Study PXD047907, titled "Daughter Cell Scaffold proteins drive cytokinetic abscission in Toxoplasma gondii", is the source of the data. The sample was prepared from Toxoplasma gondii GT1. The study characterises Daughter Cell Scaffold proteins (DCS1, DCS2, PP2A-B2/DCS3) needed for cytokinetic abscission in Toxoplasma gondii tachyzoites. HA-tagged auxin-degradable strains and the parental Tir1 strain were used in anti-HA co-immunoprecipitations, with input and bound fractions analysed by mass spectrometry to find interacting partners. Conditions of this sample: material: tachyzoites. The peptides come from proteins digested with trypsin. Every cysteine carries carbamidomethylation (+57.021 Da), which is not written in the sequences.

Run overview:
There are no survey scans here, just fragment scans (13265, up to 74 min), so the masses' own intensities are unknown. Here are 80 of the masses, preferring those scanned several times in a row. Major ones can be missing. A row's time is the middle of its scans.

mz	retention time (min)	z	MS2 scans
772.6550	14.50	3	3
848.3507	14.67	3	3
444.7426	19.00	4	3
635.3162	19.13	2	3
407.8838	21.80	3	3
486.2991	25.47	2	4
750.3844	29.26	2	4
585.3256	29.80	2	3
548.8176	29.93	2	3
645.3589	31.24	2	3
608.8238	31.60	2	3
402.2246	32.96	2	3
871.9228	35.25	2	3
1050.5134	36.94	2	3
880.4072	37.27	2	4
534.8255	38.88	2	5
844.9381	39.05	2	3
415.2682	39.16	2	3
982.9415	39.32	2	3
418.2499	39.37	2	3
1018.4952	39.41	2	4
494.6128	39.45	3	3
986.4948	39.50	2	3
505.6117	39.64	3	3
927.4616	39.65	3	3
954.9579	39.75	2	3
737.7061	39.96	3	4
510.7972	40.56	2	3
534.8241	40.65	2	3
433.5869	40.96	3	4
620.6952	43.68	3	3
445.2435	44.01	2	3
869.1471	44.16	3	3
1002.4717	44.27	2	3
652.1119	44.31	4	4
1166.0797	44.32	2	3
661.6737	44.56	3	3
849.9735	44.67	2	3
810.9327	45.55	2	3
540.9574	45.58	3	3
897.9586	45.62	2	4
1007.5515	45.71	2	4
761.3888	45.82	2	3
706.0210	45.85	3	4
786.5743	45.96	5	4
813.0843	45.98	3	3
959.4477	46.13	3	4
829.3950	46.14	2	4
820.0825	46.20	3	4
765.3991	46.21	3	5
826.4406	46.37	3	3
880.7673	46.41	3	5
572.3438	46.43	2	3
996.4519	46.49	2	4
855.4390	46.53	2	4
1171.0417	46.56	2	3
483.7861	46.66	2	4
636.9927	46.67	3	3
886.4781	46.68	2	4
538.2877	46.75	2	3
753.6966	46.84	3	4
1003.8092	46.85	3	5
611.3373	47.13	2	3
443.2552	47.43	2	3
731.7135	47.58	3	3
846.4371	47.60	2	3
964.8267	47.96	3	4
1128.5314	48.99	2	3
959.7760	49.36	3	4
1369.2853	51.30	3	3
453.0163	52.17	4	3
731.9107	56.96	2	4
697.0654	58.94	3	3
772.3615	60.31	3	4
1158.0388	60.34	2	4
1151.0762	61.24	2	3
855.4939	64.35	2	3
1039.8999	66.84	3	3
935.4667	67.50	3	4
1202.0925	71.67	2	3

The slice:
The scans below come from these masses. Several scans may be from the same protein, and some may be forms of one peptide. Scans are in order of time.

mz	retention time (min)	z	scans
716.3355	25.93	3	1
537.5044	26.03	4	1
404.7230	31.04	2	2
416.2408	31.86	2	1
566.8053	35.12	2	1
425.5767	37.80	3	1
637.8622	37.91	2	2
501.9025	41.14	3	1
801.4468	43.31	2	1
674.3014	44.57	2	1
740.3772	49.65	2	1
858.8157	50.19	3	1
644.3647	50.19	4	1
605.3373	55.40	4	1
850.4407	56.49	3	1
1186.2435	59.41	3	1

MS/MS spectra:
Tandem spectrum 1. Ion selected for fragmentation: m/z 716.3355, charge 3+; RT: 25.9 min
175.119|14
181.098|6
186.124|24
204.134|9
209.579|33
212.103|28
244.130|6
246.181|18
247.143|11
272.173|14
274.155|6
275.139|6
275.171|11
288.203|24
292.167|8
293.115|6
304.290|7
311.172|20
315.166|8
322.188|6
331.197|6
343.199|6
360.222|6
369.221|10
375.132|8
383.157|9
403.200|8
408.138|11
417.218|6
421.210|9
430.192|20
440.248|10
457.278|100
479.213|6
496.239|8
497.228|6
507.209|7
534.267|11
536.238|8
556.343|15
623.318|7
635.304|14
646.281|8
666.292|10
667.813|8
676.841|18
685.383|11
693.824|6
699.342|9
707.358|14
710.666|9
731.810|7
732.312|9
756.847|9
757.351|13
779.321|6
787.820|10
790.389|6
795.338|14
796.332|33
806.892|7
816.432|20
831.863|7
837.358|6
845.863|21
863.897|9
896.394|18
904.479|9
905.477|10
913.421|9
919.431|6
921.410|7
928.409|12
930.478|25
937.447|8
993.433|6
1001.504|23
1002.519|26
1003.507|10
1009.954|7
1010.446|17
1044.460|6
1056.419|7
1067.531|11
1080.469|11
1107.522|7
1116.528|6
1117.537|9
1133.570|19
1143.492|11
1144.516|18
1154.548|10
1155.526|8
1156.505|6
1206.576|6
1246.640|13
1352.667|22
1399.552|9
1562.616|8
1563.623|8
Leading candidate: KYEDVCPTSHNMEVPNVK [99%]
Fragment matches:
- 212.103: PN internal
- 246.181: y(2)
- 274.155: b(2)-H2O
- 275.139: b(2)-NH3
- 292.167: b(2)
- 293.115: YE internal
- 311.172: VPN internal
- 343.199: y(6)++
- 360.222: y(3)
- 375.132: DVC internal
- 403.200: b(3)-H2O
- 421.210: b(3)
- 440.248: y(4)-NH3
- 457.278: y(4)
- 497.228: b(8)++
- 507.209: YEDV internal
- 534.267: y(9)++
- 536.238: b(4)
- 556.343: y(5)
- 635.304: b(5)
- 666.292: b(11)++
- 676.841: y(12)++
- 685.383: y(6)
- 710.666: prec-NH3+++
- 731.810: b(12)++
- 732.312: b(12)++ M+1
- 756.847: y(13)++
- 757.351: y(13)++ M+1
- 787.820: b(13)-NH3++
- 795.338: b(6)
- 796.332: b(13)++
- 816.432: y(7)
- 837.358: b(14)-NH3++
- 845.863: b(14)++
- 863.897: y(15)++
- 919.431: y(16)-H2O++
- 928.409: y(16)++
- 930.478: y(8)
- 993.433: b(8)
- 1009.954: y(17)++
- 1067.531: y(9)
- 1080.469: b(9)
- 1154.548: y(10)
- 1352.667: y(12)

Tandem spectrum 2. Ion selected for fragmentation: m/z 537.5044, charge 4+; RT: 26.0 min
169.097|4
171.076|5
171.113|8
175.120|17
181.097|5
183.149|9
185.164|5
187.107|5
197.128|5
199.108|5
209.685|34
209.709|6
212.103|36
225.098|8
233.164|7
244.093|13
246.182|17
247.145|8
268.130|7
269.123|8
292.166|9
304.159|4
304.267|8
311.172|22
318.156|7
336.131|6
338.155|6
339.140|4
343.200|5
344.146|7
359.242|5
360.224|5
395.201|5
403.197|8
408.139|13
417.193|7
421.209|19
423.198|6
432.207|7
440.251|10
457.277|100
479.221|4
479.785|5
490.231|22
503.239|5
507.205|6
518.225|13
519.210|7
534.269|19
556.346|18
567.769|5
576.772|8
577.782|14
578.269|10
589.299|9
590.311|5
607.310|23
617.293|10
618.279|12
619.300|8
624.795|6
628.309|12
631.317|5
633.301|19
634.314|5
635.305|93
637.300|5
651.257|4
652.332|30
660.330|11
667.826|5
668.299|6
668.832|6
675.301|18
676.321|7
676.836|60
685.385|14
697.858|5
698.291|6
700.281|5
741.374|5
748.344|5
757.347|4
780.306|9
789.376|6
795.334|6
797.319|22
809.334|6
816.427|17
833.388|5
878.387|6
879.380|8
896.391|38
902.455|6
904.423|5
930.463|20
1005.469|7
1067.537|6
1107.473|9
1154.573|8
Same neutral mass as scan 1, in a different charge state and at about the same time. Shared peaks include scan 1's y(6), y(6)++, y(7), y(8), y(9), y(9)++, y(10) and y(12)++.
Leading candidate: KYEDVCPTSHNMEVPNVK [99%]
Fragment matches:
- 171.113: PT-CO internal
- 181.097: PT-H2O internal
- 197.128: VP internal
- 199.108: PT internal
- 212.103: PN internal
- 225.098: SH internal
- 246.182: y(2)
- 292.166: b(2)
- 311.172: VPN internal
- 318.156: b(5)++
- 339.140: SHN internal
- 343.200: y(6)++
- 344.146: EDV internal
- 360.224: y(3)
- 403.197: b(3)-H2O
- 408.139: YED internal
- 421.209: b(3)
- 423.198: PTSH internal
- 440.251: y(4)-NH3
- 457.277: y(4)
- 507.205: YEDV internal
- 518.225: b(4)-H2O
- 519.210: b(4)-NH3
- 534.269: y(9)++
- 556.346: y(5)
- 577.782: y(10)++
- 607.310: a(5)
- 617.293: b(5)-H2O
- 618.279: b(5)-NH3
- 619.300: y(11)-H2O++
- 628.309: y(11)++
- 635.305: b(5)
- 667.826: y(12)-H2O++
- 676.836: y(12)++
- 685.385: y(6)
- 748.344: y(13)-NH3++
- 795.334: b(6)
- 816.427: y(7)
- 930.463: y(8)
- 1067.537: y(9)
- 1154.573: y(10)

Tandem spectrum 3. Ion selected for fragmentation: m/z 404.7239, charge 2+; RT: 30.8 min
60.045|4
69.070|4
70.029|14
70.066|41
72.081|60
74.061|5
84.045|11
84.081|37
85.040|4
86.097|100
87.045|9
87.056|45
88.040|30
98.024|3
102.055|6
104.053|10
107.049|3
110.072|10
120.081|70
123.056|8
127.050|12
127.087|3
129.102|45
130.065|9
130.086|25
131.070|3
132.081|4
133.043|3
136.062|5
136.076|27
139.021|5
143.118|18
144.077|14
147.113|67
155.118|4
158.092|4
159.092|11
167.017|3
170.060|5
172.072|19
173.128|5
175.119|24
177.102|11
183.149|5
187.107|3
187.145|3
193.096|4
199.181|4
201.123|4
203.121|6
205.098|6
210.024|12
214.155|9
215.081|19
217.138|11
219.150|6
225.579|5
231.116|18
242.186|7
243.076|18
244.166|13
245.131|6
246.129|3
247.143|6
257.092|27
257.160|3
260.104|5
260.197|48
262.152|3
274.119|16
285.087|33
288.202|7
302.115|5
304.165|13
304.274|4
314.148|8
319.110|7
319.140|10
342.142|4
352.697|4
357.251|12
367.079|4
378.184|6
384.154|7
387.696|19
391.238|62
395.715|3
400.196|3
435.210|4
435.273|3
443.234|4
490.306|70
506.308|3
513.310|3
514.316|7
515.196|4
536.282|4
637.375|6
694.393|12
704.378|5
Leading candidate: NGFVMLK [99%]
Fragment matches:
- 72.081: imm. V
- 84.081: imm. K-NH3
- 86.097: imm. L/I
- 87.056: a(1)
- 104.053: imm. M
- 120.081: imm. F
- 129.102: y(1)-H2O
- 130.086: y(1)-NH3
- 144.077: a(2)
- 147.113: y(1)
- 172.072: b(2)
- 177.102: GF-CO internal
- 203.121: VM-CO internal
- 205.098: GF internal
- 217.138: ML-CO internal
- 219.150: FV-CO internal
- 231.116: VM internal
- 242.186: y(2)-H2O
- 245.131: ML internal
- 247.143: FV internal
- 260.197: y(2)
- 302.115: b(3)-NH3
- 304.165: GFV internal
- 319.140: b(3)
- 378.184: FVM internal
- 391.238: y(3)
- 395.715: prec-H2O++
- 400.196: b(4)-H2O
- 435.210: GFVM internal
- 490.306: y(4)
- 637.375: y(5)
- 694.393: y(6)

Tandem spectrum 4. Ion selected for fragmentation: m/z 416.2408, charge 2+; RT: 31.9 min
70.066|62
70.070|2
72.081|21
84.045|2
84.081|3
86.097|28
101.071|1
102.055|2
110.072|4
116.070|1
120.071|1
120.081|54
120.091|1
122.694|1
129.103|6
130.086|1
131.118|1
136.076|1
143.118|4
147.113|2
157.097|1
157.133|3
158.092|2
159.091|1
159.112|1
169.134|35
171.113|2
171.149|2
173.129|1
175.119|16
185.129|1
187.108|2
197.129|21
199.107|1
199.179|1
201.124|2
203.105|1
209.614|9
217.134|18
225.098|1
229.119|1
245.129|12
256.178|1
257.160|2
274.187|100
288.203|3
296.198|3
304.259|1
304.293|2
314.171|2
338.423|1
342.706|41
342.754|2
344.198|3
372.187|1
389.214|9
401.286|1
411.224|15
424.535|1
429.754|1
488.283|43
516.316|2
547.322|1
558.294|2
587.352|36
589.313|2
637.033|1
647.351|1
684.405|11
Leading candidate: FPVVDVR [99%]
Fragment matches:
- 70.066: imm. P
- 72.081: imm. V
- 120.081: imm. F
- 158.092: y(1)-NH3
- 169.134: PV-CO internal
- 175.119: y(1)
- 197.129: PV internal
- 217.134: a(2)
- 245.129: b(2)
- 256.178: y(2)-H2O
- 257.160: y(2)-NH3
- 274.187: y(2)
- 296.198: PVV internal
- 314.171: VVD internal
- 342.706: y(6)++
- 344.198: b(3)
- 372.187: y(3)-NH3
- 389.214: y(3)
- 411.224: PVVD internal
- 488.283: y(4)
- 558.294: b(5)
- 587.352: y(5)
- 684.405: y(6)

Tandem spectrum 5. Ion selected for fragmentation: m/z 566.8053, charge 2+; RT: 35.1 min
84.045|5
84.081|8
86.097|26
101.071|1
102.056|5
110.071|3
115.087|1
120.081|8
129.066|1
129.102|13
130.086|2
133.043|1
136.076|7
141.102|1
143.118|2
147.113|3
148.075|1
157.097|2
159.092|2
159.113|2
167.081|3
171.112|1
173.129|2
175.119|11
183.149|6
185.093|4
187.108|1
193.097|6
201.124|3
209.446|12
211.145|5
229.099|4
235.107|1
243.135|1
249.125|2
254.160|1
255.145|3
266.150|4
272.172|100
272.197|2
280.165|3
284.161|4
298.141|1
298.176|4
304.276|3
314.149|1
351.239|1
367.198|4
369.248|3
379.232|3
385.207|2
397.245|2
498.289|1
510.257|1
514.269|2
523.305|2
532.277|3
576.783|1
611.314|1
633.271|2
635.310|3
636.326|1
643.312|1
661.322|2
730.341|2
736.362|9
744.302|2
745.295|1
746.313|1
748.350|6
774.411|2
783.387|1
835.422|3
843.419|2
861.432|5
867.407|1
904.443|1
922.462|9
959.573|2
Leading candidate: LPSVTFTDPR [50%]; or IPSVTFTDPR [50%]
Fragment matches under the best match:
- 86.097: imm. L/I
- 120.081: imm. F
- 157.097: PS-CO internal
- 159.113: SV-CO internal
- 167.081: PS-H2O internal
- 173.129: VT-CO internal
- 175.119: y(1)
- 183.149: a(2)
- 185.093: PS internal
- 187.108: SV internal
- 201.124: VT internal
- 211.145: b(2)
- 249.125: TF internal
- 254.160: y(2)-H2O
- 255.145: y(2)-NH3
- 266.150: PSV-H2O internal
- 272.172: y(2)
- 280.165: b(3)-H2O
- 284.161: PSV internal
- 298.176: b(3)
- 369.248: a(4)
- 379.232: b(4)-H2O
- 385.207: PSVT internal
- 397.245: b(4)
- 498.289: b(5)
- 510.257: y(9)++
- 532.277: PSVTF internal
- 635.310: y(5)
- 736.362: y(6)
- 835.422: y(7)
- 843.419: b(8)-H2O
- 861.432: b(8)
- 904.443: y(8)-H2O
- 922.462: y(8)

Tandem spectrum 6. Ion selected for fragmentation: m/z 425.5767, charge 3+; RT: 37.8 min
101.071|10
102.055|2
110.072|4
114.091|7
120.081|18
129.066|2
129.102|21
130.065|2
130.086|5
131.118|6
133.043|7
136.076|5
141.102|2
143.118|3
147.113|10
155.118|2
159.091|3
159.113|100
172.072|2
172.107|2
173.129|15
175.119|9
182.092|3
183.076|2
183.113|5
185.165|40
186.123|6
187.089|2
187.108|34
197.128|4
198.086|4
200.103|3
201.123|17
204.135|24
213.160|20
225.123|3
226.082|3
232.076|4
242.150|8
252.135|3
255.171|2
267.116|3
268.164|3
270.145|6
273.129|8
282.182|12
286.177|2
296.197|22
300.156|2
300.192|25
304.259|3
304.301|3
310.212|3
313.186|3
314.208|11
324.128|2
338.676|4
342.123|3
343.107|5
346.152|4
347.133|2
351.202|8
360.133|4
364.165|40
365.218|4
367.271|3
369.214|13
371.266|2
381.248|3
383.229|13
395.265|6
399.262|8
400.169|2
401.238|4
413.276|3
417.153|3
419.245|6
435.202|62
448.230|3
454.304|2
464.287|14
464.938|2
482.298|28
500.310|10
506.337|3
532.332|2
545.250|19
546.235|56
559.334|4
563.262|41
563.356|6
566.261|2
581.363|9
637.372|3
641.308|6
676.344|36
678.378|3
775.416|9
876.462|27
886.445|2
Leading candidate: SVLVTVLQACGK [99%]
Fragment matches:
- 101.071: imm. Q
- 129.102: y(1)-H2O
- 130.086: y(1)-NH3
- 133.043: imm. C(cam)
- 147.113: y(1)
- 159.113: a(2)
- 172.107: QA-CO internal
- 173.129: VT-CO internal
- 183.113: VT-H2O internal
- 185.165: VL-CO internal
- 186.123: y(2)-H2O
- 187.108: b(2)
- 200.103: QA internal
- 201.123: VT internal
- 204.135: y(2)
- 213.160: VL internal
- 232.076: AC internal
- 242.150: LQ internal
- 282.182: b(3)-H2O
- 296.197: LVT-H2O internal
- 300.192: b(3)
- 313.186: LQA internal
- 314.208: LVT internal
- 338.676: y(6)++
- 346.152: y(3)-H2O
- 360.133: QAC internal
- 364.165: y(3)
- 371.266: a(4)
- 381.248: b(4)-H2O
- 399.262: b(4)
- 413.276: VLVT internal
- 417.153: QACG internal
- 435.202: y(4)
- 482.298: b(5)-H2O
- 500.310: b(5)
- 546.235: y(5)-NH3
- 563.262: y(5)
- 581.363: b(6)-H2O
- 676.344: y(6)
- 775.416: y(7)
- 876.462: y(8)

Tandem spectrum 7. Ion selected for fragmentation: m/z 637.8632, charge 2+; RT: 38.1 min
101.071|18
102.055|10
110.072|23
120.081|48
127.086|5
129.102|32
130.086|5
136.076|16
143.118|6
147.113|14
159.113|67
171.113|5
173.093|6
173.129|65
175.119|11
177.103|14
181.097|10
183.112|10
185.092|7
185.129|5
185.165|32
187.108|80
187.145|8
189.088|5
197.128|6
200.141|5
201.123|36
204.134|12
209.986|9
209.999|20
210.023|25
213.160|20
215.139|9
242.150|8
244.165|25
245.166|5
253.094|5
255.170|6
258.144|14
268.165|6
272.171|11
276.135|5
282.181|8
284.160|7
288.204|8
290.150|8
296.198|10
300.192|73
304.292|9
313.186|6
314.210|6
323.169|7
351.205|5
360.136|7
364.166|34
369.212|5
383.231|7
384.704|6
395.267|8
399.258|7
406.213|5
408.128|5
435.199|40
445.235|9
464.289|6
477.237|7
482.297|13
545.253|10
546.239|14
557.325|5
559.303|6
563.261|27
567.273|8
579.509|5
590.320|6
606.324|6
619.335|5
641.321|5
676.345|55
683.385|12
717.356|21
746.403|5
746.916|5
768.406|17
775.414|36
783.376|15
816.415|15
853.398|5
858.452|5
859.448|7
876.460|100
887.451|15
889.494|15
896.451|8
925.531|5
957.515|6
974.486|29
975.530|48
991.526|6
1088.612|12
Same neutral mass as scan 6, at another charge and at about the same time. Shared peaks include scan 6's y(1), y(2), y(3), y(4), y(5), y(6), y(7) and y(8).
Leading candidate: SVLVTVLQACGK [99%]
Fragment matches:
- 101.071: imm. Q
- 129.102: y(1)-H2O
- 130.086: y(1)-NH3
- 147.113: y(1)
- 159.113: a(2)
- 173.129: VT-CO internal
- 183.112: VT-H2O internal
- 185.165: VL-CO internal
- 187.108: b(2)
- 201.123: VT internal
- 204.134: y(2)
- 213.160: VL internal
- 242.150: LQ internal
- 282.181: b(3)-H2O
- 296.198: LVT-H2O internal
- 300.192: b(3)
- 313.186: LQA internal
- 314.210: LVT internal
- 360.136: QAC internal
- 364.166: y(3)
- 399.258: b(4)
- 435.199: y(4)
- 482.297: b(5)-H2O
- 546.239: y(5)-NH3
- 563.261: y(5)
- 676.345: y(6)
- 775.414: y(7)
- 858.452: y(8)-H2O
- 876.460: y(8)
- 957.515: y(9)-H2O
- 975.530: y(9)
- 1088.612: y(10)

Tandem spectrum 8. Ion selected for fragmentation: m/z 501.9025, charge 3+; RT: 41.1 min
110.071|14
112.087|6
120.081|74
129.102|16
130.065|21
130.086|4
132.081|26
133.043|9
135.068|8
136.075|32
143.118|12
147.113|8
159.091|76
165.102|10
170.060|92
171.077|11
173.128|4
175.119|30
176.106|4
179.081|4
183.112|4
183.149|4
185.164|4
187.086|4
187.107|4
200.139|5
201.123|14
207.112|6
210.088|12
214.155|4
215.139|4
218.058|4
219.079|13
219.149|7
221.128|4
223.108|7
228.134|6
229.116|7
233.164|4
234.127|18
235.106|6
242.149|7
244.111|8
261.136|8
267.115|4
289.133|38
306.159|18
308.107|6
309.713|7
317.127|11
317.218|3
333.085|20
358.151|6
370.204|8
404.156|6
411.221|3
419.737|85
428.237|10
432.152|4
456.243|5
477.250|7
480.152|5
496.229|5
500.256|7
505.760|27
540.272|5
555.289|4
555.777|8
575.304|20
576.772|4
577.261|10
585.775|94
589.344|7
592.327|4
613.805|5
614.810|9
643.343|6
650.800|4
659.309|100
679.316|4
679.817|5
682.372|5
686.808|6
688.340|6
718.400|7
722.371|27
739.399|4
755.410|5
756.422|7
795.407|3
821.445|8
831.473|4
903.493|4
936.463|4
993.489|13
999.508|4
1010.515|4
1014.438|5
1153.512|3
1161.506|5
Leading candidate: WFCGDVFFNRR [99%]
Fragment matches:
- 112.087: imm. R-NH3
- 120.081: imm. F
- 133.043: imm. C(cam)
- 159.091: imm. W
- 175.119: y(1)
- 218.058: CG internal
- 306.159: a(2)
- 308.107: FC internal
- 333.085: CGD internal
- 370.204: y(5)++
- 411.221: y(6)-NH3++
- 419.737: y(6)++
- 428.237: y(3)-NH3
- 432.152: CGDV internal
- 477.250: y(7)++
- 480.152: FCGD internal
- 496.229: prec-NH3+++
- 505.760: y(8)++
- 575.304: y(4)-NH3
- 576.772: y(9)-H2O++
- 577.261: y(9)-NH3++
- 585.775: y(9)++
- 592.327: y(4)
- 650.800: y(10)-NH3++
- 659.309: y(10)++
- 722.371: y(5)-NH3
- 739.399: y(5)
- 821.445: y(6)-NH3
- 936.463: y(7)-NH3
- 993.489: y(8)-NH3
- 1010.515: y(8)
- 1153.512: y(9)-NH3

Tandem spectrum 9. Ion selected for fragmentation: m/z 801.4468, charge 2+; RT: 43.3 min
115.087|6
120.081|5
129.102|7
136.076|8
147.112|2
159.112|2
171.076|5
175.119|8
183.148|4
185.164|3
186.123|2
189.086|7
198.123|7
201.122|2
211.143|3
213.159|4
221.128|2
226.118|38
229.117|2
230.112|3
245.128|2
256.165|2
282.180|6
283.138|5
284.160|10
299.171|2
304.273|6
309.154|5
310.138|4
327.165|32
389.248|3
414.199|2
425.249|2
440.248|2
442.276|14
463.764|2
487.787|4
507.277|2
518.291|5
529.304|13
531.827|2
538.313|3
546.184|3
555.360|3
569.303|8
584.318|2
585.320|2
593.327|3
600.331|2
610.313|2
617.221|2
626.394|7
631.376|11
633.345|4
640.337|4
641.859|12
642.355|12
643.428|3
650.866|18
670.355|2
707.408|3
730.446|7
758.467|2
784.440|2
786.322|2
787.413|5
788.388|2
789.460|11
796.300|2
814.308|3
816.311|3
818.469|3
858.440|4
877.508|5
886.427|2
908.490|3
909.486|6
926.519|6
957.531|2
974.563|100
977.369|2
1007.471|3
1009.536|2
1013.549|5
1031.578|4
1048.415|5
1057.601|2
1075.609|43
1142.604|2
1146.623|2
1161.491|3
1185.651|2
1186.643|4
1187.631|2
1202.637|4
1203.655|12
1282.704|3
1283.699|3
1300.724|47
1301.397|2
Leading candidate: STLPQTPFVIETLR [99%]
Fragment matches:
- 120.081: imm. F
- 171.076: b(2)-H2O
- 175.119: y(1)
- 183.148: LP-CO internal
- 185.164: VI-CO internal
- 189.086: b(2)
- 198.123: PQ-CO internal
- 211.143: LP internal
- 213.159: VI internal
- 226.118: PQ internal
- 230.112: QT internal
- 245.128: PF internal
- 284.160: b(3)-H2O
- 309.154: PQT-H2O internal
- 327.165: PQT internal
- 389.248: y(3)
- 440.248: TLPQ internal
- 487.787: y(8)++
- 518.291: y(4)
- 529.304: y(9)-H2O++
- 538.313: y(9)++
- 593.327: y(10)-H2O++
- 610.313: b(6)-H2O
- 631.376: y(5)
- 641.859: y(11)-H2O++
- 642.355: y(11)-NH3++
- 650.866: y(11)++
- 670.355: PQTPFV internal
- 707.408: y(12)++
- 730.446: y(6)
- 877.508: y(7)
- 957.531: y(8)-NH3
- 974.563: y(8)
- 1057.601: y(9)-H2O
- 1075.609: y(9)
- 1185.651: y(10)-H2O
- 1186.643: y(10)-NH3
- 1203.655: y(10)
- 1282.704: y(11)-H2O
- 1283.699: y(11)-NH3
- 1300.724: y(11)

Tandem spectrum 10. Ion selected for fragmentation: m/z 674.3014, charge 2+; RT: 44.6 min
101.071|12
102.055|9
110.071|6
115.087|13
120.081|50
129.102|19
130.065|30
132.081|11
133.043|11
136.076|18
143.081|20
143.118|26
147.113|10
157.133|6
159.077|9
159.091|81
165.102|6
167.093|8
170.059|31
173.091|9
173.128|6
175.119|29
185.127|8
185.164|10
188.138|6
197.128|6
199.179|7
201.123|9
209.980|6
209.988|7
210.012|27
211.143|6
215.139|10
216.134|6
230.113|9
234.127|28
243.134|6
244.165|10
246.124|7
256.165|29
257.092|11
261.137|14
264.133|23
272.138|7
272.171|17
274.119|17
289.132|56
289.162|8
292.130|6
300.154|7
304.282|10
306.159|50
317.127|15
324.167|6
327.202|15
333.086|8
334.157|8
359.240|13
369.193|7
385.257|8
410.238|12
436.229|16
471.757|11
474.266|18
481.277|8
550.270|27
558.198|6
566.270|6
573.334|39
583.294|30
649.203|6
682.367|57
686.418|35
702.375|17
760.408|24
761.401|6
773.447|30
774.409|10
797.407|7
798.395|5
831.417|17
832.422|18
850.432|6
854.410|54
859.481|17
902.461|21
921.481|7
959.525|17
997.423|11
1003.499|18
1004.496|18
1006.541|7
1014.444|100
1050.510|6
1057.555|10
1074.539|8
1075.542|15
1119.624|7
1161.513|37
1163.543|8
Compared with scan 8, the neutral mass is about 156.10 Da lighter. Shared peaks include that scan's y(1). Shifted by that mass: scan 8's y(4) to 436.229 (y(3) here), y(5) to 583.294 (y(4) here), y(8) to 854.410 (y(7) here).
Leading candidate: WFCGDVFFNR [99%]
Fragment matches:
- 120.081: imm. F
- 133.043: imm. C(cam)
- 159.091: imm. W
- 175.119: y(1)
- 272.138: y(2)-NH3
- 289.162: y(2)
- 306.159: a(2)
- 333.086: CGD internal
- 334.157: b(2)
- 436.229: y(3)
- 566.270: y(4)-NH3
- 583.294: y(4)
- 682.367: y(5)
- 854.410: y(7)
- 997.423: y(8)-NH3
- 1014.444: y(8)
- 1161.513: y(9)

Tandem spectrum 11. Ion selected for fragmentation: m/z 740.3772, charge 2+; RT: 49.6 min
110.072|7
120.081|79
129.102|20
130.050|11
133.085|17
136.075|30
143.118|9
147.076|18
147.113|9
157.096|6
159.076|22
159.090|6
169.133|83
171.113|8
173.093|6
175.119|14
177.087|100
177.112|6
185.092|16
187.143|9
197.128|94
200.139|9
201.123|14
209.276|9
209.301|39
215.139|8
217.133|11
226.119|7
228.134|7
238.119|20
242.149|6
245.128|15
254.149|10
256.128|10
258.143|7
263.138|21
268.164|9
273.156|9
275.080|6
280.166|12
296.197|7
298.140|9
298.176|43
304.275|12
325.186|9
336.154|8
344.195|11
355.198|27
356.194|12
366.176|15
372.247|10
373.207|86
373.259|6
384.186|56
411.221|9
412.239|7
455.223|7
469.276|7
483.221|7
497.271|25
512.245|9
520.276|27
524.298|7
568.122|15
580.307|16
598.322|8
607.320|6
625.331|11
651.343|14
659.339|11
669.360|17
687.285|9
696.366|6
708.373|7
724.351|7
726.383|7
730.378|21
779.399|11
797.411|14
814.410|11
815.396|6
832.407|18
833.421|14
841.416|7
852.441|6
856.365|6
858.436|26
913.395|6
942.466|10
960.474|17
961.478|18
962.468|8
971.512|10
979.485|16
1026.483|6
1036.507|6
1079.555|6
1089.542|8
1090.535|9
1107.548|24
Leading candidate: GAPSAQLTAYFPVTG [99%]
Fragment matches:
- 120.081: imm. F
- 136.075: imm. Y
- 159.076: y(2)-H2O
- 177.087: y(2)
- 226.119: b(3)
- 238.119: APS-H2O internal
- 256.128: APS internal
- 258.143: y(3)-H2O
- 280.166: PVT-H2O internal
- 298.176: PVT internal
- 336.154: TAY internal
- 344.195: FPV internal
- 355.198: y(4)-H2O
- 356.194: a(5)
- 366.176: b(5)-H2O
- 373.207: y(4)
- 384.186: b(5)
- 483.221: TAYF internal
- 497.271: PSAQL internal
- 512.245: b(6)
- 520.276: y(5)
- 598.322: PSAQLT internal
- 607.320: b(7)-H2O
- 625.331: b(7)
- 708.373: b(8)-H2O
- 726.383: b(8)
- 779.399: b(9)-H2O
- 797.411: b(9)
- 942.466: b(10)-H2O
- 960.474: b(10)
- 961.478: b(10) M+1
- 1079.555: a(11)
- 1089.542: b(11)-H2O
- 1107.548: b(11)

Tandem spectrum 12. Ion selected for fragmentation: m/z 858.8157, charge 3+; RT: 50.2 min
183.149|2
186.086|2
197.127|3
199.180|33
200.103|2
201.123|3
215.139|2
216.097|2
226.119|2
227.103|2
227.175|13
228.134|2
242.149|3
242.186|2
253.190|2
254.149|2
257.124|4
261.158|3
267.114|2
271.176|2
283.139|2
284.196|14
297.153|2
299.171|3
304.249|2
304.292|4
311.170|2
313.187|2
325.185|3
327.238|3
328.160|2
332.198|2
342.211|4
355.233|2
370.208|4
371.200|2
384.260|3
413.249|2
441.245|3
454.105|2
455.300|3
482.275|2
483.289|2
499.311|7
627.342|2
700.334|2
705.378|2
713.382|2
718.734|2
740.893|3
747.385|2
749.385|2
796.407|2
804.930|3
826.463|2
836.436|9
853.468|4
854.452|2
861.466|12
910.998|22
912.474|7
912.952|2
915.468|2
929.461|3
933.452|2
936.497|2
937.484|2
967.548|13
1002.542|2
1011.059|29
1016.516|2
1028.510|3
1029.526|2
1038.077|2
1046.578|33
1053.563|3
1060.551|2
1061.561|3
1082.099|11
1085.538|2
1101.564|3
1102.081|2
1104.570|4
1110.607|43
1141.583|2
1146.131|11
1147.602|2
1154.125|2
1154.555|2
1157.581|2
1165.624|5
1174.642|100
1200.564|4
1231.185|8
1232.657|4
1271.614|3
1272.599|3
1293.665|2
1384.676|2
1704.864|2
Leading candidate: ILGAGAASIVIQAVQETVPQEPARR [99%]
Fragment matches:
- 186.086: GAG internal
- 197.127: VP internal
- 199.180: a(2)
- 200.103: QA internal
- 201.123: SI internal
- 226.119: PQ internal
- 227.103: EP internal
- 227.175: b(2)
- 228.134: VQ internal
- 242.149: IQ internal
- 257.124: GAGA internal
- 284.196: b(3)
- 299.171: QAV internal
- 313.187: IQA internal
- 325.185: VPQ internal
- 327.238: a(4)
- 355.233: b(4)
- 455.300: a(6)
- 482.275: y(4)-NH3
- 483.289: b(6)
- 499.311: y(4)
- 705.378: y(12)++
- 740.893: y(13)++
- 796.407: y(14)-NH3++
- 804.930: y(14)++
- 836.436: y(7)-NH3
- 853.468: y(7)
- 861.466: y(15)++
- 910.998: y(16)++
- 967.548: y(17)++
- 1002.542: y(18)-NH3++
- 1011.059: y(18)++
- 1038.077: y(19)-NH3++
- 1046.578: y(19)++
- 1053.563: y(9)
- 1082.099: y(20)++
- 1102.081: y(21)-NH3++
- 1110.607: y(21)++
- 1146.131: y(22)++
- 1165.624: y(23)-H2O++
- 1174.642: y(23)++
- 1231.185: y(24)++
- 1293.665: y(11)-NH3

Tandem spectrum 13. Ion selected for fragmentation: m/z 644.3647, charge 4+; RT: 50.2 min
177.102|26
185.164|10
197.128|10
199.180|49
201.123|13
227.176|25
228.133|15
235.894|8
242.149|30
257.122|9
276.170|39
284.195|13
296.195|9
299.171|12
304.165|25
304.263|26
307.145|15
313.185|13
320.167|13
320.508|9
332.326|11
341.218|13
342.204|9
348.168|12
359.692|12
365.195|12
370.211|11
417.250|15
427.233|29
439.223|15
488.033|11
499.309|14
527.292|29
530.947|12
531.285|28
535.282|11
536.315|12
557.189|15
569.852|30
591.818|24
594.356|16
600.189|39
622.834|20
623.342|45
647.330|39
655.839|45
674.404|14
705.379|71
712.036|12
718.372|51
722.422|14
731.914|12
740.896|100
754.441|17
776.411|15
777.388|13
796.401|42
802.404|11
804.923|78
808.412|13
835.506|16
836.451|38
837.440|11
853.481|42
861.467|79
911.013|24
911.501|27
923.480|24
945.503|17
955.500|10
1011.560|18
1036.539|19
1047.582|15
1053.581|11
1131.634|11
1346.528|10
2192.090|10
Same neutral mass as scan 12, in a different charge state and at about the same time. Recurring here: scan 12's b(3), y(4), y(9), y(12)++, y(13)++, y(14)++, y(15)++ and y(16)++.
Leading candidate: ILGAGAASIVIQAVQETVPQEPARR [99%]
Fragment matches:
- 197.128: VP internal
- 199.180: a(2)
- 201.123: SI internal
- 227.176: b(2)
- 228.133: VQ internal
- 242.149: IQ internal
- 257.122: GAGA internal
- 284.195: b(3)
- 299.171: QAV internal
- 313.185: IQA internal
- 341.218: VIQ internal
- 427.233: y(7)++
- 499.309: y(4)
- 527.292: y(9)++
- 536.315: b(7)-H2O
- 591.818: y(10)++
- 623.342: b(8)-H2O
- 647.330: y(11)-NH3++
- 655.839: y(11)++
- 705.379: y(12)++
- 740.896: y(13)++
- 754.441: b(9)
- 796.401: y(14)-NH3++
- 804.923: y(14)++
- 835.506: b(10)-H2O
- 836.451: y(7)-NH3
- 861.467: y(15)++
- 911.013: y(16)++
- 1036.539: y(9)-NH3
- 1053.581: y(9)

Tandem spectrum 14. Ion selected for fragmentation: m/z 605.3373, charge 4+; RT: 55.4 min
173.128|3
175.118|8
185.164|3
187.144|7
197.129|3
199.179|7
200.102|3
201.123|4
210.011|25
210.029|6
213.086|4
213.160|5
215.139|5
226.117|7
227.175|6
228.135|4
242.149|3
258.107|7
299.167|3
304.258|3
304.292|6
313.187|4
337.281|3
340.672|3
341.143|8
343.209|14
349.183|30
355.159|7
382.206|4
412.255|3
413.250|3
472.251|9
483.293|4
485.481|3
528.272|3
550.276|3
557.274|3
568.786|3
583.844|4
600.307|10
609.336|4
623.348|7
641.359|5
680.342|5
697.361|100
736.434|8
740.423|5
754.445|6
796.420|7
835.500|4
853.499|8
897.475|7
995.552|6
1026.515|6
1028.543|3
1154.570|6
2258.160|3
Relative to scan 12, this peptide measures about 156.11 Da lighter. Recurring here: scan 12's b(2) and b(6). Moved by the same mass: scan 12's y(4) to 343.209 (y(3) here), y(7) to 697.361 (y(6) here), y(9) to 897.475 (y(8) here).
Leading candidate: ILGAGAASIVIQAVQETVPQEPAR [99%]
Fragment matches:
- 173.128: SI-CO internal
- 175.118: y(1)
- 185.164: IV-CO internal
- 197.129: VP internal
- 199.179: a(2)
- 200.102: QA internal
- 201.123: SI internal
- 213.160: IV internal
- 226.117: PQ internal
- 227.175: b(2)
- 228.135: VQ internal
- 242.149: IQ internal
- 258.107: QE internal
- 313.187: IQA internal
- 340.672: y(6)-NH3++
- 343.209: y(3)
- 349.183: y(6)++
- 355.159: PQE internal
- 412.255: b(5)
- 472.251: y(4)
- 483.293: b(6)
- 568.786: y(10)-H2O++
- 600.307: y(5)
- 623.348: b(8)-H2O
- 641.359: b(8)
- 680.342: y(6)-NH3
- 697.361: y(6)
- 736.434: b(9)-H2O
- 754.445: b(9)
- 796.420: y(7)
- 835.500: b(10)-H2O
- 853.499: b(10)
- 897.475: y(8)
- 1026.515: y(9)
- 1154.570: y(10)

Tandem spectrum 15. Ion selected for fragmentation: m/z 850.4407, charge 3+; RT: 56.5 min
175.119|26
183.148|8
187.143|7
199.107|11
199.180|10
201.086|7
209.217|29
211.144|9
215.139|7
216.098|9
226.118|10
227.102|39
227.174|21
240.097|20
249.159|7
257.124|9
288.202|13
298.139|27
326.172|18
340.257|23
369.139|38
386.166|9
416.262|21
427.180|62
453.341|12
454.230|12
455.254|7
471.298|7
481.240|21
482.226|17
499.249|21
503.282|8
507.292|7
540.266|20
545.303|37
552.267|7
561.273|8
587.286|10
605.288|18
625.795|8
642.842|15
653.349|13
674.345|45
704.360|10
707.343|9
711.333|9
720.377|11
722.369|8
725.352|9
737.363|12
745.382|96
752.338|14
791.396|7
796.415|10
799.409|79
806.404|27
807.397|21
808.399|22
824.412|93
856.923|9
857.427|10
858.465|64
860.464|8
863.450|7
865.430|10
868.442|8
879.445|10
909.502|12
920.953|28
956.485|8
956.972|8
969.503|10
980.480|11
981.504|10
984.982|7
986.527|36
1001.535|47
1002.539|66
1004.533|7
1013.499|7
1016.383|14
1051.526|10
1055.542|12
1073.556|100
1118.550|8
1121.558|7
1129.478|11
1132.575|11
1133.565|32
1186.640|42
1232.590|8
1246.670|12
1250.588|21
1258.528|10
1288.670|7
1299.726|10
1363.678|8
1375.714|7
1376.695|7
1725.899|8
Leading candidate: QQELPEVPEAELLSQLAEEQLR [99%]
Fragment matches:
- 175.119: y(1)
- 183.148: LP-CO internal
- 199.107: PE-CO internal
- 199.180: LL-CO internal
- 201.086: EA internal
- 211.144: LP internal
- 216.098: SQ internal
- 227.102: PE internal
- 227.174: LL internal
- 240.097: b(2)-NH3
- 257.124: b(2)
- 288.202: y(2)
- 298.139: PEA internal
- 326.172: PEV internal
- 369.139: b(3)-NH3
- 386.166: b(3)
- 416.262: y(3)
- 427.180: PEAE internal
- 481.240: b(4)-H2O
- 482.226: b(4)-NH3
- 499.249: b(4)
- 540.266: PEAEL internal
- 545.303: y(4)
- 552.267: PEVPE internal
- 653.349: PEAELL internal
- 674.345: y(5)
- 707.343: b(6)-H2O
- 725.352: b(6)
- 745.382: y(6)
- 796.415: a(7)
- 806.404: b(7)-H2O
- 824.412: b(7)
- 858.465: y(7)
- 863.450: y(15)++
- 969.503: y(8)-NH3
- 986.527: y(8)
- 1055.542: y(9)-H2O
- 1073.556: y(9)
- 1186.640: y(10)
- 1232.590: b(11)-H2O
- 1250.588: b(11)
- 1299.726: y(11)
- 1363.678: b(12)
- 1725.899: y(15)

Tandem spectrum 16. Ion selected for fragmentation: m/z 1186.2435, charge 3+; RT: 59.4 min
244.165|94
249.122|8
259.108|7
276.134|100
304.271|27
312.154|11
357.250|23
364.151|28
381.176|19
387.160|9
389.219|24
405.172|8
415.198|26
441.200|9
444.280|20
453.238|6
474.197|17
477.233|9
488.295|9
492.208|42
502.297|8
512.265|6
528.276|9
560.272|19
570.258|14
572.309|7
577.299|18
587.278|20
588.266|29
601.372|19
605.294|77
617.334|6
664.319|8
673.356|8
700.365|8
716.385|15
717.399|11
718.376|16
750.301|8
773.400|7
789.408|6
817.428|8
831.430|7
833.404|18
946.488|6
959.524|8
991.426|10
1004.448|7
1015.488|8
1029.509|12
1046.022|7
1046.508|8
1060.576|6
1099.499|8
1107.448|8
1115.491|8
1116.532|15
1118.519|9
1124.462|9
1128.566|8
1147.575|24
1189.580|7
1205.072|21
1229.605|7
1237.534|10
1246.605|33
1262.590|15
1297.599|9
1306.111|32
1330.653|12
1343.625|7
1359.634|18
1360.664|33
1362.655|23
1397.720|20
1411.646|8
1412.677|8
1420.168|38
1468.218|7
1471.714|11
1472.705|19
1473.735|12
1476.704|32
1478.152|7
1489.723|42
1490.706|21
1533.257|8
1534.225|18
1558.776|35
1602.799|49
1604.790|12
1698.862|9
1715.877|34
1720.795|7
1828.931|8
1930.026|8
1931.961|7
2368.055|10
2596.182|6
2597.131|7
Leading candidate: SEFQLIDLSDDGFCTLLLENGETKDDLMLPK [99%]
Fragment matches:
- 244.165: y(2)
- 276.134: FQ internal
- 357.250: y(3)
- 364.151: b(3)
- 389.219: FQL internal
- 474.197: b(4)-H2O
- 488.295: y(4)
- 492.208: b(4)
- 577.299: a(5)
- 587.278: b(5)-H2O
- 588.266: b(5)-NH3
- 601.372: y(5)
- 605.294: b(5)
- 700.365: b(6)-H2O
- 718.376: b(6)
- 831.430: y(7)
- 833.404: b(7)
- 946.488: b(8)
- 959.524: y(8)
- 1060.576: y(9)
- 1147.575: y(20)++
- 1205.072: y(21)++
- 1229.605: y(11)-NH3
- 1262.590: y(22)++
- 1297.599: y(23)-NH3++
- 1306.111: y(23)++
- 1360.664: y(12)
- 1362.655: y(24)++
- 1411.646: y(25)-NH3++
- 1420.168: y(25)++
- 1468.218: y(26)-NH3++
- 1471.714: y(13)-H2O
- 1472.705: y(13)-NH3
- 1476.704: y(26)++
- 1489.723: y(13)
- 1533.257: y(27)++
- 1602.799: y(14)
- 1698.862: y(15)-NH3
- 1715.877: y(15)
- 1930.026: y(17)

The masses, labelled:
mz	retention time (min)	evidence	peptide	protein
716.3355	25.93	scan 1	KYEDVCPTSHNMEVPNVK	Eukaryotic translation initiation factor 5A (A0A125YIS3)
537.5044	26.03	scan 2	KYEDVCPTSHNMEVPNVK	Eukaryotic translation initiation factor 5A (A0A125YIS3)
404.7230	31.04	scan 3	NGFVMLK	Eukaryotic translation initiation factor 5A (A0A125YIS3)
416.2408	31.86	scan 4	FPVVDVR	Rhoptry kinase family protein ROP11 (Incomplete catalytic triad) (S7W5X8)
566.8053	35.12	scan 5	LPSVTFTDPR (I or L uncertain)	Rhoptry kinase family protein ROP11 (Incomplete catalytic triad) (S7W5X8)
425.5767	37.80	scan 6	SVLVTVLQACGK	Eukaryotic translation initiation factor 5A (A0A125YIS3)
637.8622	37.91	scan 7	SVLVTVLQACGK	Eukaryotic translation initiation factor 5A (A0A125YIS3)
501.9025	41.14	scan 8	WFCGDVFFNRR	Rhoptry kinase family protein ROP11 (Incomplete catalytic triad) (S7W5X8)
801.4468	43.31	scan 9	STLPQTPFVIETLR	Rhoptry kinase family protein ROP11 (Incomplete catalytic triad) (S7W5X8)
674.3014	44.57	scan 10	WFCGDVFFNR	Rhoptry kinase family protein ROP11 (Incomplete catalytic triad) (S7W5X8)
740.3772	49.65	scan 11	GAPSAQLTAYFPVTG	Rhoptry kinase family protein ROP11 (Incomplete catalytic triad) (S7W5X8)
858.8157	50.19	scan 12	ILGAGAASIVIQAVQETVPQEPARR	Rhoptry kinase family protein ROP11 (Incomplete catalytic triad) (S7W5X8)
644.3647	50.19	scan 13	ILGAGAASIVIQAVQETVPQEPARR	Rhoptry kinase family protein ROP11 (Incomplete catalytic triad) (S7W5X8)
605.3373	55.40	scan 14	ILGAGAASIVIQAVQETVPQEPAR	Rhoptry kinase family protein ROP11 (Incomplete catalytic triad) (S7W5X8)
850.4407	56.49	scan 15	QQELPEVPEAELLSQLAEEQLR	Rhoptry kinase family protein ROP11 (Incomplete catalytic triad) (S7W5X8)
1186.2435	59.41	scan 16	SEFQLIDLSDDGFCTLLLENGETKDDLMLPK	Eukaryotic translation initiation factor 5A (A0A125YIS3)

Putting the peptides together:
- Scans 1, 2, 3, 6, 7 and 16: 4 peptides of Eukaryotic translation initiation factor 5A (TGGT1_251810, A0A125YIS3). These scans cover residues 30-36, 70-87, 89-119 and 141-152 of its 161 residues.
- Scans 4, 5, 8, 9, 10, 11, 12, 13, 14 and 15: 9 peptides of Rhoptry kinase family protein ROP11 (Incomplete catalytic triad) (TGGT1_227810, S7W5X8). These scans cover residues 155-168, 186-210, 235-241, 244-265, 399-408, 439-449 and 512-526 of its 526 residues.